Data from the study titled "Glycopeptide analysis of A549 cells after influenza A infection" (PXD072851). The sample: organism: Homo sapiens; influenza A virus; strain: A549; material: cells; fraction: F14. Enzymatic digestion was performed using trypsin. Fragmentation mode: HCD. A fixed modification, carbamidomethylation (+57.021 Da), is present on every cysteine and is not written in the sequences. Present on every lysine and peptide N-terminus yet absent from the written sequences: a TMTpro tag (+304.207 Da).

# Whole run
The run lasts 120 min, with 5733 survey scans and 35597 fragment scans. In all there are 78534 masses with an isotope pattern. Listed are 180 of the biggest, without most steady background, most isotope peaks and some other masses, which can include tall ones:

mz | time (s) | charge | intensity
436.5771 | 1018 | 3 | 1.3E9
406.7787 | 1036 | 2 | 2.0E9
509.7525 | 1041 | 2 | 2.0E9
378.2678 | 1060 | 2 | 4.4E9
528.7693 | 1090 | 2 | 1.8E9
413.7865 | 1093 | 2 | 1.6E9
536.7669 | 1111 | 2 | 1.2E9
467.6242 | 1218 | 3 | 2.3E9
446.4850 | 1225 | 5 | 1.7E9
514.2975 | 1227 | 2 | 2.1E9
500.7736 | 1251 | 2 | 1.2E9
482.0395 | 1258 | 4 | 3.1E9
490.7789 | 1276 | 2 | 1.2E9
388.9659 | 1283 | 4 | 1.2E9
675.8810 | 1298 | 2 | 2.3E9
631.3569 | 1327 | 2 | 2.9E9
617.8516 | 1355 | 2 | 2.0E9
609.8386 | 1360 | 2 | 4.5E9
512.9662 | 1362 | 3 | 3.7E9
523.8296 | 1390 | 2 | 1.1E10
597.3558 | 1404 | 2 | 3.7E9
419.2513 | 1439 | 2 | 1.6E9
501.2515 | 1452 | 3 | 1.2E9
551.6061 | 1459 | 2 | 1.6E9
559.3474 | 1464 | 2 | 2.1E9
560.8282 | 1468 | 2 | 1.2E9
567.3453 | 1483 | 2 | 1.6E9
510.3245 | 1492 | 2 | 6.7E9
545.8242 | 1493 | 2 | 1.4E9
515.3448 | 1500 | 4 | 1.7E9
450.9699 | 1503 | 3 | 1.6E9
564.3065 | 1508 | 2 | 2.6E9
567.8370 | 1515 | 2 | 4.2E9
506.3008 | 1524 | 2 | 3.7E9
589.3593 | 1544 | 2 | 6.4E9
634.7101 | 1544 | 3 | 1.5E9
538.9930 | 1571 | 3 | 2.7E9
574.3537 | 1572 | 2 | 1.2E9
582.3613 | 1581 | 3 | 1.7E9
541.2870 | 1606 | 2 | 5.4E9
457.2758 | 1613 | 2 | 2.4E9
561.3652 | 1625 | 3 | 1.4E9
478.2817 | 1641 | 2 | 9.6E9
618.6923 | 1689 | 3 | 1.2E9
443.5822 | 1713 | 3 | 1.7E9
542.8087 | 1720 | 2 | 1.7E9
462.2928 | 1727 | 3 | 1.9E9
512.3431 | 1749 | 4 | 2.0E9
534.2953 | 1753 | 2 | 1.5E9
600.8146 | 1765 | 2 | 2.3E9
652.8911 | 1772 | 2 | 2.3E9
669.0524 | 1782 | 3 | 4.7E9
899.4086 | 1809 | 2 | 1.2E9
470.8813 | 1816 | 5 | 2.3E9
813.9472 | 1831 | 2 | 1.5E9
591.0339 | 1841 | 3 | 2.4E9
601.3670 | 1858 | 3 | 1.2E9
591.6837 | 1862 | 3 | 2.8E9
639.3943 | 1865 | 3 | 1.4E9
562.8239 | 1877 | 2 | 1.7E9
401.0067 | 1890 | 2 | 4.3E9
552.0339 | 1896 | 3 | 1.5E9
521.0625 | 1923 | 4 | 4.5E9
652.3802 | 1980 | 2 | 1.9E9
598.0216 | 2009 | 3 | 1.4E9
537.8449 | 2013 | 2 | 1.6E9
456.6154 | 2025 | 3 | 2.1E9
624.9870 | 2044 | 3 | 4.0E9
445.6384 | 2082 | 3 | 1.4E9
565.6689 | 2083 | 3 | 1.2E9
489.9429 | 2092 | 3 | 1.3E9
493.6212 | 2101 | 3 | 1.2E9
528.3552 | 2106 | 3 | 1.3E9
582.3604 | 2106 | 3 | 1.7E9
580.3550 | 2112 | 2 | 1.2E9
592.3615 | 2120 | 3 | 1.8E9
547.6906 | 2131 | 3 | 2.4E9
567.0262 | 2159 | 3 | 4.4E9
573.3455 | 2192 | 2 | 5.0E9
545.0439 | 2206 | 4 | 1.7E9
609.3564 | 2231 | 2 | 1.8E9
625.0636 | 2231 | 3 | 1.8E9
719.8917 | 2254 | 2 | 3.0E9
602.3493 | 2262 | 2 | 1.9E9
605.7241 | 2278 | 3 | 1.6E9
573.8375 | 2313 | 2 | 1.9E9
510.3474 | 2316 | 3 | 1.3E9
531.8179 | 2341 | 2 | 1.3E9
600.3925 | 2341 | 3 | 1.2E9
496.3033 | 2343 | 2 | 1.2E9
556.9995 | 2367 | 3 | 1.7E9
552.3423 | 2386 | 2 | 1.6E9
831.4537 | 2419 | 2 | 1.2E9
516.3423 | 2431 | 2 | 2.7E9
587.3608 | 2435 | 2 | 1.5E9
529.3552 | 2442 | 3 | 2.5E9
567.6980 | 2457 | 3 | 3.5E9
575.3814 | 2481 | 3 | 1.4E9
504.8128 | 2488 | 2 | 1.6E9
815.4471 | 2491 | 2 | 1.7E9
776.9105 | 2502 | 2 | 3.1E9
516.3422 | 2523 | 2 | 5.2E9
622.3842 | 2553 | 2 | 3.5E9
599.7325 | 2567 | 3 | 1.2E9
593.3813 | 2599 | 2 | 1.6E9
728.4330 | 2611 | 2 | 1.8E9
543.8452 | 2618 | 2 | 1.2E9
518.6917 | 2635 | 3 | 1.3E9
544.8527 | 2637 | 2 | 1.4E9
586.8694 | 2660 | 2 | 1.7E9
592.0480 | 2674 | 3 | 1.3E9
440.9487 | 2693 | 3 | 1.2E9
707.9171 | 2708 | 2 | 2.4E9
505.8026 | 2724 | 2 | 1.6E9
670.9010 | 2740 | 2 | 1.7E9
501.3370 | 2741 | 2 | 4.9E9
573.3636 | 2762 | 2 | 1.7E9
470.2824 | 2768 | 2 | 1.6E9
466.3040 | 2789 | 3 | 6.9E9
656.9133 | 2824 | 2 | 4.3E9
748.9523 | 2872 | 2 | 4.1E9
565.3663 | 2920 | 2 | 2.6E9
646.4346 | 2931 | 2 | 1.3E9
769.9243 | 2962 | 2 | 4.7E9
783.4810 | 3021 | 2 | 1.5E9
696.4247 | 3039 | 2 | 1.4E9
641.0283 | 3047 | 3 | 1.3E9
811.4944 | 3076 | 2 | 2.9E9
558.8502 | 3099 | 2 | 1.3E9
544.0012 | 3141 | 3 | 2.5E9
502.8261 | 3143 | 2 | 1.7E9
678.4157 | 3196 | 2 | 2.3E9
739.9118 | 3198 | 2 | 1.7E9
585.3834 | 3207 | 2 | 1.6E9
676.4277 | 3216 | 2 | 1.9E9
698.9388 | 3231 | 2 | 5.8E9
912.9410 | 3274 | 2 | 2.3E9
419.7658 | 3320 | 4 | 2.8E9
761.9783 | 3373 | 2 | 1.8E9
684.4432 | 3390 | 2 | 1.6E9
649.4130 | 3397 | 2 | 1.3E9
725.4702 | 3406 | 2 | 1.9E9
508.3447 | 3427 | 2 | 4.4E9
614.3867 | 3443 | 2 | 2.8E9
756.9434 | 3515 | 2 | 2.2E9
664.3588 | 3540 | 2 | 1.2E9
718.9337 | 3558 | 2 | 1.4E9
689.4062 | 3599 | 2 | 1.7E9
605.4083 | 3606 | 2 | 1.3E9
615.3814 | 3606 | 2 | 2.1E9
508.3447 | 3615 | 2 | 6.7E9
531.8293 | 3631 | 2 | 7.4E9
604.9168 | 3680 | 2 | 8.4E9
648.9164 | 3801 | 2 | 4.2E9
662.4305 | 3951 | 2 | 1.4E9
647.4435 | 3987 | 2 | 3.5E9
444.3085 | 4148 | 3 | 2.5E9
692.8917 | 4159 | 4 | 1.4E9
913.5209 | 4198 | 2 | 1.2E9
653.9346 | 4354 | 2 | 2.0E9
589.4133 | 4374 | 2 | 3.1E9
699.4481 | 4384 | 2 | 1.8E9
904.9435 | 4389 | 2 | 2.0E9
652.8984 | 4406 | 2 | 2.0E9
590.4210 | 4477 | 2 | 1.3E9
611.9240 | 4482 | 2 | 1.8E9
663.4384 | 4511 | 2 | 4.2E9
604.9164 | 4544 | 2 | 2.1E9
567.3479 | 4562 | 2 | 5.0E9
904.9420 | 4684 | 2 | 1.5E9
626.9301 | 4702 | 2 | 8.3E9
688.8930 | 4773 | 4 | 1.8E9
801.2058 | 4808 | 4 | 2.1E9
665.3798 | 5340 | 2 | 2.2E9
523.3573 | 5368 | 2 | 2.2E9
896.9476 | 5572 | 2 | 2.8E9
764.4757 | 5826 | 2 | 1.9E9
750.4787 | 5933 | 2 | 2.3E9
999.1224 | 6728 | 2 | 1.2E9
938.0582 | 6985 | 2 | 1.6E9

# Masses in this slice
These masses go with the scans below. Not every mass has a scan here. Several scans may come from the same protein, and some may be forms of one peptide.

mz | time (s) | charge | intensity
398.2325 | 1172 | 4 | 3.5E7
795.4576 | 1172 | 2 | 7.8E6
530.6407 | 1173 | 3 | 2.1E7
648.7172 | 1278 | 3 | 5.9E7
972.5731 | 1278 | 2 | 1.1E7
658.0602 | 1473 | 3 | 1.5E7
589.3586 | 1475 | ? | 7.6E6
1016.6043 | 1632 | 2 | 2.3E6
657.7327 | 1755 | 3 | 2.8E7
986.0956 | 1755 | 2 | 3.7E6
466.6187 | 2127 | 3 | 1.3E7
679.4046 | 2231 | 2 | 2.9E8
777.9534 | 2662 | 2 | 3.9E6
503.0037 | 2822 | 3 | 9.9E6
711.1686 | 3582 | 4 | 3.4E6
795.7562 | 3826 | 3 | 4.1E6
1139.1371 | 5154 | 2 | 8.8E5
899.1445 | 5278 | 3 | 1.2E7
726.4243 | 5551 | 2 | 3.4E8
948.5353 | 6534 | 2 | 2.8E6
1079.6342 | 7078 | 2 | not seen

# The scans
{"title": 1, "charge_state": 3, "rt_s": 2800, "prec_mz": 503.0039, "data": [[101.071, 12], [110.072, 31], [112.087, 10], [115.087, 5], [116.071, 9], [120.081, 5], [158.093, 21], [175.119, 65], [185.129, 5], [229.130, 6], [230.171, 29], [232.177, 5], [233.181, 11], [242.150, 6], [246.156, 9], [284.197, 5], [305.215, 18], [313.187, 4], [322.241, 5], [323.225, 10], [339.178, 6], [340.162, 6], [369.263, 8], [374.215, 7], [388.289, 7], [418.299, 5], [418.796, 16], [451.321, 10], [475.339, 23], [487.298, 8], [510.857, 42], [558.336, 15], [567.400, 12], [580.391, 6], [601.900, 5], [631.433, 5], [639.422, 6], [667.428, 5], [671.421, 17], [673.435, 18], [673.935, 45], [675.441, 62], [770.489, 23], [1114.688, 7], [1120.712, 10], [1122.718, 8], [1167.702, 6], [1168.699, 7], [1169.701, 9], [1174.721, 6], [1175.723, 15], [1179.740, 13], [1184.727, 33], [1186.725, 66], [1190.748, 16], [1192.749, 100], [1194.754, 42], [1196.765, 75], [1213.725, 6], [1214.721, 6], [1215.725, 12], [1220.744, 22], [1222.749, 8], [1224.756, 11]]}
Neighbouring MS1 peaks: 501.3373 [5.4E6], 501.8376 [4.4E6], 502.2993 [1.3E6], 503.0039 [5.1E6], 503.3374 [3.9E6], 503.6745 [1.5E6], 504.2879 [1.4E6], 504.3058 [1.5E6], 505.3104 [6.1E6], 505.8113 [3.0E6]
Peptide: KVLALQAR - firm
Assigned peaks: [(101.07, "imm Q"), (112.09, "imm R-NH3"), (158.09, "y1-NH3+"), (175.12, "y1+"), (229.13, "y2-NH3+"), (246.16, "y2+"), (284.20, "internal VLA"), (305.22, "tag ion"), (313.19, "internal ALQ"), (369.26, "b1++"), (374.22, "y3+"), (418.80, "b2++"), (475.34, "b3++"), (487.30, "y4+"), (510.86, "b4++"), (558.34, "y5+"), (567.40, "b5++"), (631.43, "b6++"), (671.42, "y6+"), (770.49, "y7+")]

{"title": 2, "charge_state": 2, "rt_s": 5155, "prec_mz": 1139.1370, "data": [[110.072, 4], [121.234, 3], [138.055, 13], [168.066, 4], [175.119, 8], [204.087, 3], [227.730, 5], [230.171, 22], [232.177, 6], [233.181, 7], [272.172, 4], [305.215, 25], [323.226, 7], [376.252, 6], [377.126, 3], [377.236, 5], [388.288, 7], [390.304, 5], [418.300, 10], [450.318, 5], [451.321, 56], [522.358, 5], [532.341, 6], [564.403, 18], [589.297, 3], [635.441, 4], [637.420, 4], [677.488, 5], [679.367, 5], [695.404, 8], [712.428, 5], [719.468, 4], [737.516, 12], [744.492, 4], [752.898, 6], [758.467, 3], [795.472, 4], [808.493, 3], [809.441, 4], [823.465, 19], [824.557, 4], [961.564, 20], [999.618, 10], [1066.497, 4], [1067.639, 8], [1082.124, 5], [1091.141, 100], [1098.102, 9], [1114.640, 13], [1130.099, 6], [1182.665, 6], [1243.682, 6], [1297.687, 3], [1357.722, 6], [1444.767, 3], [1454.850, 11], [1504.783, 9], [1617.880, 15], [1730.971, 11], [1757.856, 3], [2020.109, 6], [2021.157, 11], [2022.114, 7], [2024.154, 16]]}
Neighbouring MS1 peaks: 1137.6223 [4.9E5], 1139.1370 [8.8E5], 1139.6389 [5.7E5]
Peptide: not identified

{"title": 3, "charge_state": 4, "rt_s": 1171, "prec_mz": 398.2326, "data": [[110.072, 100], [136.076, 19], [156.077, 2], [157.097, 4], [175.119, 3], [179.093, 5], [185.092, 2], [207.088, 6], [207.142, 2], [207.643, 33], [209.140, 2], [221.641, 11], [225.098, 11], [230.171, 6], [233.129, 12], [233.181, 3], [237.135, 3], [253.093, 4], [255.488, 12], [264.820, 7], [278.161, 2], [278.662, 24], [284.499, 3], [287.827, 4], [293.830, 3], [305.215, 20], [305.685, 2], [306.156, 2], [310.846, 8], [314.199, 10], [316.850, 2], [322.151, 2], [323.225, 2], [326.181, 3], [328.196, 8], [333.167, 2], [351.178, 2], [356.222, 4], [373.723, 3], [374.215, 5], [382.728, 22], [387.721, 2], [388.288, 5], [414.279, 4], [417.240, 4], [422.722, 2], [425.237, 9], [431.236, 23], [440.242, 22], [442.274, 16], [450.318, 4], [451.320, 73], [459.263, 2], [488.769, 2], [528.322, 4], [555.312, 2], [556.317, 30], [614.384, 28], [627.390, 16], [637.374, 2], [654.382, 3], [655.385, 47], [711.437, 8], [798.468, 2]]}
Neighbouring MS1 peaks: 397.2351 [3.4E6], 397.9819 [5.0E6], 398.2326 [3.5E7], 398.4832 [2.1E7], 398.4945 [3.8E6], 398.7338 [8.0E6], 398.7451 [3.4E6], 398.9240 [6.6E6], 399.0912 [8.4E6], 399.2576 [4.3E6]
Peptide: HNVHSPYK - firm
Assigned peaks: [(110.07, "imm H"), (136.08, "imm Y"), (157.10, "internal SP-CO"), (185.09, "internal SP"), (207.09, "internal HS-H2O"), (209.14, "internal VH-CO"), (221.64, "b1++"), (225.10, "internal HS"), (237.14, "internal VH"), (264.82, "b4+++"), (278.66, "b2++"), (293.83, "b5+++"), (305.22, "tag ion"), (322.15, "internal HSP"), (326.18, "b6+++"), (328.20, "b3++"), (351.18, "internal NVH"), (356.22, "y3++"), (387.72, "b4-H2O++"), (414.28, "a1+"), (431.24, "b5-H2O++"), (440.24, "b5++"), (442.27, "b1+"), (451.32, "y1+"), (459.26, "y5-H2O++"), (488.77, "b6++"), (528.32, "a2+"), (556.32, "b2+"), (614.38, "y2+"), (627.39, "a3+"), (637.37, "b3-H2O+"), (655.39, "b3+"), (711.44, "y3+"), (798.47, "y4+")]

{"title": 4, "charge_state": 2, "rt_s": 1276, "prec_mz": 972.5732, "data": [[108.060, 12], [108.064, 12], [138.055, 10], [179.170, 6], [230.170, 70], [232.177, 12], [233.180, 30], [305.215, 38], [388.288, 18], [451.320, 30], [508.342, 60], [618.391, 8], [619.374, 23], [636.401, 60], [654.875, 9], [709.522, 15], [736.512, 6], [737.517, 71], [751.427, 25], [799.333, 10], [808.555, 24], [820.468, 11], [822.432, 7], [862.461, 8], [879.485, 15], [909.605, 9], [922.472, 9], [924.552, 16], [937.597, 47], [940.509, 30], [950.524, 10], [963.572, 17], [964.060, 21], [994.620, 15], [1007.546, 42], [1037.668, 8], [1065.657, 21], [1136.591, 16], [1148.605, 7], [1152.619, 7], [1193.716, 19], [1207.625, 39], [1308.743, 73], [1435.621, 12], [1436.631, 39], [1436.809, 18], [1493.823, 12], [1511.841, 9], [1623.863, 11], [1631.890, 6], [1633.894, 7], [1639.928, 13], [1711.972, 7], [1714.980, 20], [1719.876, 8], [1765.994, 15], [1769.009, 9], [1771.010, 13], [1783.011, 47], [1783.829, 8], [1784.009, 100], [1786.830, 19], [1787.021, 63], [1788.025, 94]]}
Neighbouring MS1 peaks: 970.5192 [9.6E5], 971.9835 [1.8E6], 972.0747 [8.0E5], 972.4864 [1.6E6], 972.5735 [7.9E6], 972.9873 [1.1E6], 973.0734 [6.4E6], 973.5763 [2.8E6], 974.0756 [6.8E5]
Peptide: KAEGAQN(+0.98)QGK - firm
Assigned peaks: [(305.22, "tag ion"), (451.32, "y1+"), (508.34, "y2+"), (618.39, "y3-H2O+"), (619.37, "y3-NH3+"), (636.40, "y3+"), (654.88, "b7++"), (709.52, "a1+"), (737.52, "b1+"), (751.43, "y4+"), (808.56, "b2+"), (862.46, "y5-NH3+"), (879.49, "y5+"), (909.61, "a3+"), (937.60, "b3+"), (950.52, "y6+"), (963.57, "precursor-H2O++"), (964.06, "precursor-NH3++"), (994.62, "b4+"), (1007.55, "y7+"), (1037.67, "a5+"), (1065.66, "b5+"), (1136.59, "y8+"), (1193.72, "b6+"), (1207.63, "y9+"), (1308.74, "b7+"), (1436.81, "b8+"), (1493.82, "b9+")]

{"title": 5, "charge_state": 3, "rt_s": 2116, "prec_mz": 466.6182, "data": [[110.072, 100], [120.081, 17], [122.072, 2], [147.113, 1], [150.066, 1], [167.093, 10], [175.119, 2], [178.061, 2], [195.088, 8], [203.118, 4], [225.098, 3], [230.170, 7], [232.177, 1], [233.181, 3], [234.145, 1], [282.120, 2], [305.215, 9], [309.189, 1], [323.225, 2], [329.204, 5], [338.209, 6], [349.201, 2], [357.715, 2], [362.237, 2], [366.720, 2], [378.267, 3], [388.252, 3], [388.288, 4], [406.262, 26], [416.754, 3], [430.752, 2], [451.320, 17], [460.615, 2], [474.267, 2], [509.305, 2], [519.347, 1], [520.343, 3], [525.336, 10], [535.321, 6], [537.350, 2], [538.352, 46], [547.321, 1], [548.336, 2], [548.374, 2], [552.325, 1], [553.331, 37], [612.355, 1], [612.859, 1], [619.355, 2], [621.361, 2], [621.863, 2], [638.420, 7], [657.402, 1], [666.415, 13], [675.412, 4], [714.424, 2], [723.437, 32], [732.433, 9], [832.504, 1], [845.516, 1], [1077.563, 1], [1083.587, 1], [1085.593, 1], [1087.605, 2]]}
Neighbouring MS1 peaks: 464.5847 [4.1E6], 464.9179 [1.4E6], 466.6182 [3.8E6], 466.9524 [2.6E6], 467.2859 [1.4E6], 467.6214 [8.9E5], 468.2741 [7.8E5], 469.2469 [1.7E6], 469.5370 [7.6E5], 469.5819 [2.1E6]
Peptide: TFIGHSK - firm
Assigned peaks: [(110.07, "imm H"), (120.08, "imm F"), (167.09, "internal GH-CO"), (195.09, "internal GH"), (225.10, "internal HS"), (282.12, "internal GHS"), (305.22, "tag ion"), (329.20, "y3-H2O++"), (338.21, "y3++"), (357.72, "y4-H2O++"), (366.72, "y4++"), (378.27, "a1+"), (406.26, "b1+"), (430.75, "b5++"), (451.32, "y1+"), (460.62, "precursor-H2O+++"), (474.27, "b6++"), (520.34, "y2-H2O+"), (525.34, "a2+"), (535.32, "b2-H2O+"), (538.35, "y2+"), (553.33, "b2+"), (638.42, "a3+"), (657.40, "y3-H2O+"), (666.42, "b3+"), (675.41, "y3+"), (714.42, "y4-H2O+"), (723.44, "b4+"), (732.43, "y4+"), (845.52, "y5+")]

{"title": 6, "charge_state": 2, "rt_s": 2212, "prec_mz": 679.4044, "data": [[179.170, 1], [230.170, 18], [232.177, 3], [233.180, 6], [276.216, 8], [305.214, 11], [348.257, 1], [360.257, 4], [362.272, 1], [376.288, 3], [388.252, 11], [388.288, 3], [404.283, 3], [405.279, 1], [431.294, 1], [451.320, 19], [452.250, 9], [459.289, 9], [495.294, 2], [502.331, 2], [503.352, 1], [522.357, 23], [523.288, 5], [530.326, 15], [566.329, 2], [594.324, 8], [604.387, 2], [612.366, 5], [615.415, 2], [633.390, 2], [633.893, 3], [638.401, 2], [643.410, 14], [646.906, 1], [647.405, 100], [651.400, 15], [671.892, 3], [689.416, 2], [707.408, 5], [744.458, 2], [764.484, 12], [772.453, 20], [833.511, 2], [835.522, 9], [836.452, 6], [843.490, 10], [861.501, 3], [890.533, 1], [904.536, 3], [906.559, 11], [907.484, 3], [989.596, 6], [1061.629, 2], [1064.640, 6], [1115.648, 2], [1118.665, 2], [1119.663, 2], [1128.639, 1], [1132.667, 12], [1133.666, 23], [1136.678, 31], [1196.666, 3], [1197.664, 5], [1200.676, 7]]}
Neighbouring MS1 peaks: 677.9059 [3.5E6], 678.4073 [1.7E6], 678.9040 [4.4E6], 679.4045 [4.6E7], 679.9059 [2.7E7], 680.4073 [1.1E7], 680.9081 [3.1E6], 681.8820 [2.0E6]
Peptide: M(+15.99)AALEAK - firm
Assigned peaks: [(305.21, "tag ion"), (451.32, "y1+"), (452.25, "b1+"), (459.29, "b2-CH4SO+"), (495.29, "a2+"), (522.36, "y2+"), (523.29, "b2+"), (530.33, "b3-CH4SO+"), (566.33, "a3+"), (594.32, "b3+"), (633.39, "y3-H2O+"), (643.41, "b4-CH4SO+"), (647.41, "precursor-CH4SO++"), (651.40, "y3+"), (707.41, "b4+"), (764.48, "y4+"), (772.45, "b5-CH4SO+"), (835.52, "y5+"), (836.45, "b5+"), (843.49, "b6-CH4SO+"), (906.56, "y6+"), (907.48, "b6+")]

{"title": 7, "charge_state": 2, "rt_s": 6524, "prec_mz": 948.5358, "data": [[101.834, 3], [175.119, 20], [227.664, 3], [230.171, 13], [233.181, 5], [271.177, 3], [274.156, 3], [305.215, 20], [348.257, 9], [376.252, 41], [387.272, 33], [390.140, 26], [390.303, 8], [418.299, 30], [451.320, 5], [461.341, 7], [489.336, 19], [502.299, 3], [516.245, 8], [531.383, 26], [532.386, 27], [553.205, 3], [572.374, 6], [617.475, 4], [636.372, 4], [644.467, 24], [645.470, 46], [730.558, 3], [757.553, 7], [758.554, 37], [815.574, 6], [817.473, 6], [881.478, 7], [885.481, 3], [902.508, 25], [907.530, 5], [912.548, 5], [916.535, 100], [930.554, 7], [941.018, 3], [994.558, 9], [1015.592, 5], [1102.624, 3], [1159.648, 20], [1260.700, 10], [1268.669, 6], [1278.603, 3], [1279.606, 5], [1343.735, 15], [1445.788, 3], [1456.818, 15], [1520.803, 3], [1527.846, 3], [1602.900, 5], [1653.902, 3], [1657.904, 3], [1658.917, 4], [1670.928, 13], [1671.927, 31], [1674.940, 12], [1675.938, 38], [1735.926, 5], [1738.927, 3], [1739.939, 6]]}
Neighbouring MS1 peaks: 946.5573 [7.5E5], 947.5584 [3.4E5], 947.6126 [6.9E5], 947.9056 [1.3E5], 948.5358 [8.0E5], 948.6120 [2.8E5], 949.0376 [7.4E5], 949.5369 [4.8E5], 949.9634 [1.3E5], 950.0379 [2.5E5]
Peptide: ALM(+15.99)TGSLPGFVDVIR - firm
Assigned peaks: [(175.12, "y1+"), (271.18, "y2-NH3+"), (305.22, "tag ion"), (348.26, "a1+"), (376.25, "b1+"), (387.27, "y3+"), (461.34, "a2+"), (489.34, "b2+"), (502.30, "y4+"), (516.25, "internal PGFVD"), (572.37, "b3-CH4SO+"), (636.37, "b3+"), (817.47, "b6-CH4SO+"), (881.48, "b6+"), (885.48, "y8-NH3+"), (902.51, "y8+"), (916.54, "precursor-CH4SO++"), (930.55, "b7-CH4SO+"), (994.56, "b7+"), (1015.59, "y9+"), (1102.62, "y10+"), (1159.65, "y11+"), (1260.70, "y12+"), (1343.74, "y13-CH4SO+"), (1445.79, "b12-CH4SO+"), (1456.82, "y14-CH4SO+"), (1520.80, "y14+")]

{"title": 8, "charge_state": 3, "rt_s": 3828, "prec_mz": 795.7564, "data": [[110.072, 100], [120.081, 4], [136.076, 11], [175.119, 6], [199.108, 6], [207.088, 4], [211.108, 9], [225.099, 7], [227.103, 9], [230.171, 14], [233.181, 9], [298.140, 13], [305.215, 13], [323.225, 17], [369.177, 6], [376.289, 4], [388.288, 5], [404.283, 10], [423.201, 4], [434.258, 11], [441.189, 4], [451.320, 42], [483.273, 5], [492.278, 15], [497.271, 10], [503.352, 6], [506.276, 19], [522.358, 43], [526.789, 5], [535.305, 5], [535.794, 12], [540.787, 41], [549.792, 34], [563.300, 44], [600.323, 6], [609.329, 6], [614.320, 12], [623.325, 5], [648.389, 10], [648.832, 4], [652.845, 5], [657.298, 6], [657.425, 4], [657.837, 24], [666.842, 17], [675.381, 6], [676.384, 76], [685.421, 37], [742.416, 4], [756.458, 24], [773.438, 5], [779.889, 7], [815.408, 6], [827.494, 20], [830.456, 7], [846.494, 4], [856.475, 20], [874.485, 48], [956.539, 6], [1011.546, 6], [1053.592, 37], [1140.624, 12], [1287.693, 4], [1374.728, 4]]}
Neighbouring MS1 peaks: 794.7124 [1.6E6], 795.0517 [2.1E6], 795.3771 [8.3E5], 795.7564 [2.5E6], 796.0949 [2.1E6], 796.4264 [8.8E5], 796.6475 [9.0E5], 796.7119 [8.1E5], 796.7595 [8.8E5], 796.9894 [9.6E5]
Peptide: EEIPTHSFSPEAAYAK - firm
Assigned peaks: [(110.07, "imm H"), (120.08, "imm F"), (136.08, "imm Y"), (199.11, "internal PT"), (207.09, "internal HS-H2O"), (225.10, "internal HS"), (227.10, "internal PE"), (298.14, "internal PEA"), (305.22, "tag ion"), (369.18, "internal PEAA"), (423.20, "internal PTHS"), (434.26, "b1+"), (451.32, "y1+"), (497.27, "b6-H2O++"), (506.28, "b6++"), (522.36, "y2+"), (535.31, "a2+"), (540.79, "b7-H2O++"), (549.79, "b7++"), (563.30, "b2+"), (614.32, "b8-H2O++"), (623.33, "b8++"), (648.39, "a3+"), (657.30, "internal PTHSFS"), (657.84, "b9-H2O++"), (666.84, "b9++"), (676.38, "b3+"), (685.42, "y3+"), (756.46, "y4+"), (773.44, "b4+"), (779.89, "b11++"), (815.41, "b12++"), (827.49, "y5+"), (846.49, "a5+"), (856.48, "b5-H2O+"), (874.49, "b5+"), (956.54, "y6+"), (1011.55, "b6+"), (1053.59, "y7+"), (1140.62, "y8+"), (1287.69, "y9+"), (1374.73, "y10+")]

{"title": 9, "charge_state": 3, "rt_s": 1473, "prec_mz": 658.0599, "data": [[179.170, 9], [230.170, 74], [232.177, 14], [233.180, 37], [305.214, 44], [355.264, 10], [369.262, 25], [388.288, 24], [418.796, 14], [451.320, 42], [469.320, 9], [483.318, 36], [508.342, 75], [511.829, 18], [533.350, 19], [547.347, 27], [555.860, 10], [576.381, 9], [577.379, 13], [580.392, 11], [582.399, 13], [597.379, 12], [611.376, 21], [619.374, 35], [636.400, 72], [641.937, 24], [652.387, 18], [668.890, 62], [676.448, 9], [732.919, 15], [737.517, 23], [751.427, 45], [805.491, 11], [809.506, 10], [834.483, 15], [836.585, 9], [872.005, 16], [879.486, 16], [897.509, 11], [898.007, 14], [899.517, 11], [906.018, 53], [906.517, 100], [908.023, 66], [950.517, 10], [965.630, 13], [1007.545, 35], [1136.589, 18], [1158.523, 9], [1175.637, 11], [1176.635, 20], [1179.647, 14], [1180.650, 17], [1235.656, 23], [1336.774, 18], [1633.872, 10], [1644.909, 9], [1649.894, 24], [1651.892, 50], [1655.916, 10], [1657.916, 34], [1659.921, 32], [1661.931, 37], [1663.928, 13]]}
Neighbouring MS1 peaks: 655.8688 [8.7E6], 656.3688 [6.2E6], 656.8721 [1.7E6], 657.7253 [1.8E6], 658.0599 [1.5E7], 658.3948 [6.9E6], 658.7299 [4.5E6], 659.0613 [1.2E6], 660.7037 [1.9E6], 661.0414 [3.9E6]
Peptide: KVEGAQN(+0.98)QGK - firm
Assigned peaks: [(305.21, "tag ion"), (369.26, "b1++"), (418.80, "b2++"), (451.32, "y1+"), (483.32, "b3++"), (508.34, "y2+"), (511.83, "b4++"), (547.35, "b5++"), (611.38, "b6++"), (619.37, "y3-NH3+"), (636.40, "y3+"), (652.39, "precursor-NH3+++"), (668.89, "b7++"), (732.92, "b8++"), (737.52, "b1+"), (751.43, "y4+"), (836.59, "b2+"), (879.49, "y5+"), (950.52, "y6+"), (965.63, "b3+"), (1007.55, "y7+"), (1136.59, "y8+"), (1235.66, "y9+"), (1336.77, "b7+")]

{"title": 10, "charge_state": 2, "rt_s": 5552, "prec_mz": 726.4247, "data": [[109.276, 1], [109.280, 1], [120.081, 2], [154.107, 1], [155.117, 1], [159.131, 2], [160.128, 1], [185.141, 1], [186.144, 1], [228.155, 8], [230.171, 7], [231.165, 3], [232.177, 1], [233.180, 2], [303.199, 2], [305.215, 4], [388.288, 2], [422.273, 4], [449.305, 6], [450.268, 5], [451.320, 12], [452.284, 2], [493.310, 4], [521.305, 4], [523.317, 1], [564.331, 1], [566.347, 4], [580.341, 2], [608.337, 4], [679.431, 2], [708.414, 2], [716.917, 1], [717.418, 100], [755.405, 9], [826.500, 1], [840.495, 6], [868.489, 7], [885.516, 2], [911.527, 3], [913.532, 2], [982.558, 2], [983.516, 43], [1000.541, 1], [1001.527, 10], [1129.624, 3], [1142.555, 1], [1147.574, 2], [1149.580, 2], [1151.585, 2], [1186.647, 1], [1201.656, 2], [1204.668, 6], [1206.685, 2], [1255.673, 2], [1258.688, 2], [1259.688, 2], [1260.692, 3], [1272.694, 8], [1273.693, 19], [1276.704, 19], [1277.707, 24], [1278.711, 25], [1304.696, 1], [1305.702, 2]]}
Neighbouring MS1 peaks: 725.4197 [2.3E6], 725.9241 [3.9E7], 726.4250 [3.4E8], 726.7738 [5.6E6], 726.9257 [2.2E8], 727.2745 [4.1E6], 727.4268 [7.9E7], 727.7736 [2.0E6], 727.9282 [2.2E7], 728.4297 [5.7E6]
Peptide: no confident match

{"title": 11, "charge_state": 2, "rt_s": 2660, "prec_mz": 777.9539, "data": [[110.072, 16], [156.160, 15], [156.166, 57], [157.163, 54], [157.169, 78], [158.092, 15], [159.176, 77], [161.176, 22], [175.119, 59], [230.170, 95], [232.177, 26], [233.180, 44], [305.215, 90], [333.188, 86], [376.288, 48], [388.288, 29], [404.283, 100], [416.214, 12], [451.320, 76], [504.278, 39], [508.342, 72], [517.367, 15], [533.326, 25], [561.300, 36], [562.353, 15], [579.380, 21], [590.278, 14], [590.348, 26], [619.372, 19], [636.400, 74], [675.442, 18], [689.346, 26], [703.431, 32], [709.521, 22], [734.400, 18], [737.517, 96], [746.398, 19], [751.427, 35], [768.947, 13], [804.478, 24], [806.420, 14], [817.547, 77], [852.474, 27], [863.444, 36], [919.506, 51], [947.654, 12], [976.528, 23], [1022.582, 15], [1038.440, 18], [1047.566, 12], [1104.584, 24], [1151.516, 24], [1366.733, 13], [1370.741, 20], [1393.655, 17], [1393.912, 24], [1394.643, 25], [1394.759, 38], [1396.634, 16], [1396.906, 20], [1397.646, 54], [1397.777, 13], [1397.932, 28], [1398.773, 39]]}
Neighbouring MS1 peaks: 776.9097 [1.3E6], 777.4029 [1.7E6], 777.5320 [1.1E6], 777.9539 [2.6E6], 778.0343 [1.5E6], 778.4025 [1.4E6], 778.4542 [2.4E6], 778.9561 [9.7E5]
Peptide: VEGITN(+0.98)QGK - firm
Assigned peaks: [(305.22, "tag ion"), (376.29, "a1+"), (404.28, "b1+"), (451.32, "y1+"), (508.34, "y2+"), (533.33, "b2+"), (562.35, "a3+"), (590.35, "b3+"), (619.37, "y3-NH3+"), (636.40, "y3+"), (703.43, "b4+"), (734.40, "y4-NH3+"), (751.43, "y4+"), (768.95, "precursor-H2O++"), (804.48, "b5+"), (852.47, "y5+"), (919.51, "b6+"), (1022.58, "y7+"), (1047.57, "b7+"), (1104.58, "b8+")]

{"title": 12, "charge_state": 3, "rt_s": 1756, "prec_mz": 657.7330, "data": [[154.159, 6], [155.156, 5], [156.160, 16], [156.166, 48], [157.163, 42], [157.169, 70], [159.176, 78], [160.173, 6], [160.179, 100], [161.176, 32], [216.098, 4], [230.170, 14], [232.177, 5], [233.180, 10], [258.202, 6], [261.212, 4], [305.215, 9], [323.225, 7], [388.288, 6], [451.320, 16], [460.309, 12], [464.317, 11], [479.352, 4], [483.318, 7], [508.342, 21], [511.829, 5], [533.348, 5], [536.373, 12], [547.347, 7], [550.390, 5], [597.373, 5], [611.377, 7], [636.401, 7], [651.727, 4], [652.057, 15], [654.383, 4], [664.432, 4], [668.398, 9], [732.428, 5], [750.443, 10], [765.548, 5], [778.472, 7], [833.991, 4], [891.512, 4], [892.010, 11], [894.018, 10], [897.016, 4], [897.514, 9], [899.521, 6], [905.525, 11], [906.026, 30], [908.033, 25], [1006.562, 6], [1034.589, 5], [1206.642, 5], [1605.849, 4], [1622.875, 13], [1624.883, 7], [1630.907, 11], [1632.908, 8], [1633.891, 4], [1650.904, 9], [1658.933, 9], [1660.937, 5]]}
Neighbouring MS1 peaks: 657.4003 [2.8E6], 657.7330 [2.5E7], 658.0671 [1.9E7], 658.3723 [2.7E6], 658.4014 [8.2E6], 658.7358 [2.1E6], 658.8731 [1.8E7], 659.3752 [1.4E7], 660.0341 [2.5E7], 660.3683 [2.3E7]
Compared with scan 9, this peptide measures about 0.98 Da lighter. Recurring here: scan 9's b3++, b4++, b5++, b6++, y1+, y2+ and y3+. Shifted by that mass, divided by the ion's charge: that scan's b7++ to 668.40, b8++ to 732.43, y4+ to 750.44, y7+ to 1006.56.
Peptide: KVEGAQNQGK - good
Assigned peaks: [(305.22, "tag ion"), (451.32, "y1+"), (483.32, "b3++"), (508.34, "y2+"), (511.83, "b4++"), (547.35, "b5++"), (611.38, "b6++"), (636.40, "y3+"), (651.73, "precursor-H2O+++"), (652.06, "precursor-NH3+++"), (668.40, "b7++"), (732.43, "b8++"), (750.44, "y4+"), (1006.56, "y7+")]

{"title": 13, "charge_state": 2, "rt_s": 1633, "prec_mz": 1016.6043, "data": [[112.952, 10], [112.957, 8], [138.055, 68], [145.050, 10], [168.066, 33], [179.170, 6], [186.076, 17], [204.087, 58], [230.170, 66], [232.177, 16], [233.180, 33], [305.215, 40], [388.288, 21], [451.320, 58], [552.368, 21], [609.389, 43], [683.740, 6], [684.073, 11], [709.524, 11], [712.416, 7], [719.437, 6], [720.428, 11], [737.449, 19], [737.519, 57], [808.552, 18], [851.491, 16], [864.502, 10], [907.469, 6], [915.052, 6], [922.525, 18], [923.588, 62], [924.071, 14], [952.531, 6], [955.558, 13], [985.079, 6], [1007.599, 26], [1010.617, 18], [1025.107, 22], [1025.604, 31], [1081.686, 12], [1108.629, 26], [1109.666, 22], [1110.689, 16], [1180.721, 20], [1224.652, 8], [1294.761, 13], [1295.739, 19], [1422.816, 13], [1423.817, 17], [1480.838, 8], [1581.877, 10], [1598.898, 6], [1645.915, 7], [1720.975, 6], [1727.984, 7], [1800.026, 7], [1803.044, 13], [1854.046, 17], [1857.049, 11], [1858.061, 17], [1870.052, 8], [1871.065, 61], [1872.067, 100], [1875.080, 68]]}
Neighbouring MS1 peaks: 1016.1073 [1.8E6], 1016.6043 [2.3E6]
Peptide: KADSVANQGTK picked at isotope +1 - firm
Assigned peaks: [(305.22, "tag ion"), (451.32, "y1+"), (552.37, "y2+"), (609.39, "y3+"), (709.52, "a1+"), (719.44, "y4-H2O+"), (720.43, "y4-NH3+"), (737.45, "y4+"), (737.52, "b1+"), (808.55, "b2+"), (851.49, "y5+"), (922.53, "y6+"), (923.59, "b3+"), (1007.60, "precursor-NH3++"), (1010.62, "b4+"), (1108.63, "y8+"), (1180.72, "b6+"), (1294.76, "b7+"), (1422.82, "b8+"), (1423.82, "b8+ isotope")]

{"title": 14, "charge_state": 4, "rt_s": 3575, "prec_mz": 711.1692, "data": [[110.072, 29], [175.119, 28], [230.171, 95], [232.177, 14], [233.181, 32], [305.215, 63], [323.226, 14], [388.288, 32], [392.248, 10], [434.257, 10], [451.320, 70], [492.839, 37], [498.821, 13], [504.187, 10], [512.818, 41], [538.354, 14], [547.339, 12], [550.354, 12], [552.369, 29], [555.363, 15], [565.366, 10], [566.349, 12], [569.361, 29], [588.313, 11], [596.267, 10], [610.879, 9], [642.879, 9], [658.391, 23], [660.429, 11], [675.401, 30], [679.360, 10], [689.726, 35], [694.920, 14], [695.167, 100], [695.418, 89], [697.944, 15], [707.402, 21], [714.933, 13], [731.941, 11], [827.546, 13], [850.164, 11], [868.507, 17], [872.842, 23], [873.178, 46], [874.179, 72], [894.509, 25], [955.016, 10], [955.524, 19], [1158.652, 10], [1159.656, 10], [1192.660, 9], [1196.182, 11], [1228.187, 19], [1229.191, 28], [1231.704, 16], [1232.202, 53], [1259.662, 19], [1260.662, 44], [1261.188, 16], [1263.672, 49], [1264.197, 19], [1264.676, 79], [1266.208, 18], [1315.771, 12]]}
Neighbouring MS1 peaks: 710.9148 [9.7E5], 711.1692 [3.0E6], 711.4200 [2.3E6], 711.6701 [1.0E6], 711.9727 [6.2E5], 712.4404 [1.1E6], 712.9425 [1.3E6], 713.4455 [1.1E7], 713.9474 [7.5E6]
Peptide: SKAELM(+15.99)EISEDKTK - firm
Assigned peaks: [(305.22, "tag ion"), (392.25, "b1+"), (451.32, "y1+"), (492.84, "y3++"), (512.82, "b4++"), (550.35, "y4++"), (552.37, "y2+"), (569.36, "b5++"), (642.88, "b6++"), (658.39, "y6++"), (695.17, "precursor-CH4SO++++"), (695.42, "precursor-CH4SO++++ isotope"), (707.40, "b7++"), (714.93, "y7++"), (1315.77, "y6+")]

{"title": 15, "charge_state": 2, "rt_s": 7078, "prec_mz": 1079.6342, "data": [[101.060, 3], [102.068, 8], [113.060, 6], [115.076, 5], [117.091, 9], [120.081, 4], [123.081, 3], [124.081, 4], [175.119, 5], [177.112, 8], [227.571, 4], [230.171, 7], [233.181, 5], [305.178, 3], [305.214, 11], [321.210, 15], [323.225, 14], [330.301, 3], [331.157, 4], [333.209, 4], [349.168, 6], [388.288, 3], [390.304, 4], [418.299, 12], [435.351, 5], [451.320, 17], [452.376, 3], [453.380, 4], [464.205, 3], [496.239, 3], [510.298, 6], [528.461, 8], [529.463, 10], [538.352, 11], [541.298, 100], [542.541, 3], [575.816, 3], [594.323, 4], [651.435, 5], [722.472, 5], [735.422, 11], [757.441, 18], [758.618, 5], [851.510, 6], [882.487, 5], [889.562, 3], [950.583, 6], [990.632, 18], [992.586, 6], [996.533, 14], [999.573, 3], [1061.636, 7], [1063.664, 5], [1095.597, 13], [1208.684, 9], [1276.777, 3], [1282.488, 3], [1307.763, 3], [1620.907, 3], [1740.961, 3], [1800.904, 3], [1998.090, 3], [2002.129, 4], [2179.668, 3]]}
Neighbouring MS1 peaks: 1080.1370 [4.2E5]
Peptide: LTTDFNVIVEALSK - firm
Assigned peaks: [(120.08, "imm F"), (305.21, "tag ion"), (390.30, "a1+"), (418.30, "b1+"), (451.32, "y1+"), (538.35, "y2+"), (651.44, "y3+"), (722.47, "y4+"), (735.42, "b4+"), (851.51, "y5+"), (882.49, "b5+"), (950.58, "y6+"), (996.53, "b6+"), (1063.66, "y7+"), (1095.60, "b7+"), (1208.68, "b8+"), (1276.78, "y9+"), (1307.76, "b9+"), (1620.91, "b12+"), (1740.96, "y13+")]

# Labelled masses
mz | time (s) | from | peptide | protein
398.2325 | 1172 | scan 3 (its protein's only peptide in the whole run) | HNVHSPYK | CHAMP1 (rests on one peptide)
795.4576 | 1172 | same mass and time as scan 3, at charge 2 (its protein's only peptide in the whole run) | HNVHSPYK | CHAMP1 (rests on one peptide)
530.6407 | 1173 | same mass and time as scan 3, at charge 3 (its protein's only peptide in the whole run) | HNVHSPYK | CHAMP1 (rests on one peptide)
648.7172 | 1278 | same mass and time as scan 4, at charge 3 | KAEGAQN(+0.98)QGK | RRBP1
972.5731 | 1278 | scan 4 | KAEGAQN(+0.98)QGK | RRBP1
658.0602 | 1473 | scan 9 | KVEGAQN(+0.98)QGK | RRBP1
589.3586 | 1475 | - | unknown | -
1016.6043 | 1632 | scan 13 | KADSVANQGTK picked at isotope +1 | RRBP1
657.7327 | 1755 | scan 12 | KVEGAQNQGK | RRBP1
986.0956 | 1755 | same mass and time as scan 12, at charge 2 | KVEGAQNQGK | RRBP1
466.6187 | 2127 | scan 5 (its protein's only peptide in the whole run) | TFIGHSK | CDC40 (rests on one peptide)
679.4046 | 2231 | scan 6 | M(+15.99)AALEAK | SSB
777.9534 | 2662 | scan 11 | VEGITN(+0.98)QGK | RRBP1
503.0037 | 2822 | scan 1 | KVLALQAR | SRPK1
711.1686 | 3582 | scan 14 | SKAELM(+15.99)EISEDKTK | SSB
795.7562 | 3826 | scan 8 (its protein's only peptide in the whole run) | EEIPTHSFSPEAAYAK | TMEM135 (rests on one peptide)
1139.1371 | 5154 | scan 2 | unknown | -
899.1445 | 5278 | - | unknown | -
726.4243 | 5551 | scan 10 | unknown | -
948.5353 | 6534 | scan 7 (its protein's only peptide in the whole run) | ALM(+15.99)TGSLPGFVDVIR | PIGG (rests on one peptide)
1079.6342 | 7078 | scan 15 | LTTDFNVIVEALSK | SSB

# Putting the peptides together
- Scans 4, 9, 11, 12 and 13: 4 peptides of Ribosome-binding protein 1 (RRBP1, Q9P2E9). These scans cover residues 261-270, 301-310 and 549-568 of its 1410 residues.
- Scans 6, 14 and 15: 3 peptides of Lupus La protein (SSB, P05455). These scans cover residues 10-16 and 61-88 of its 408 residues.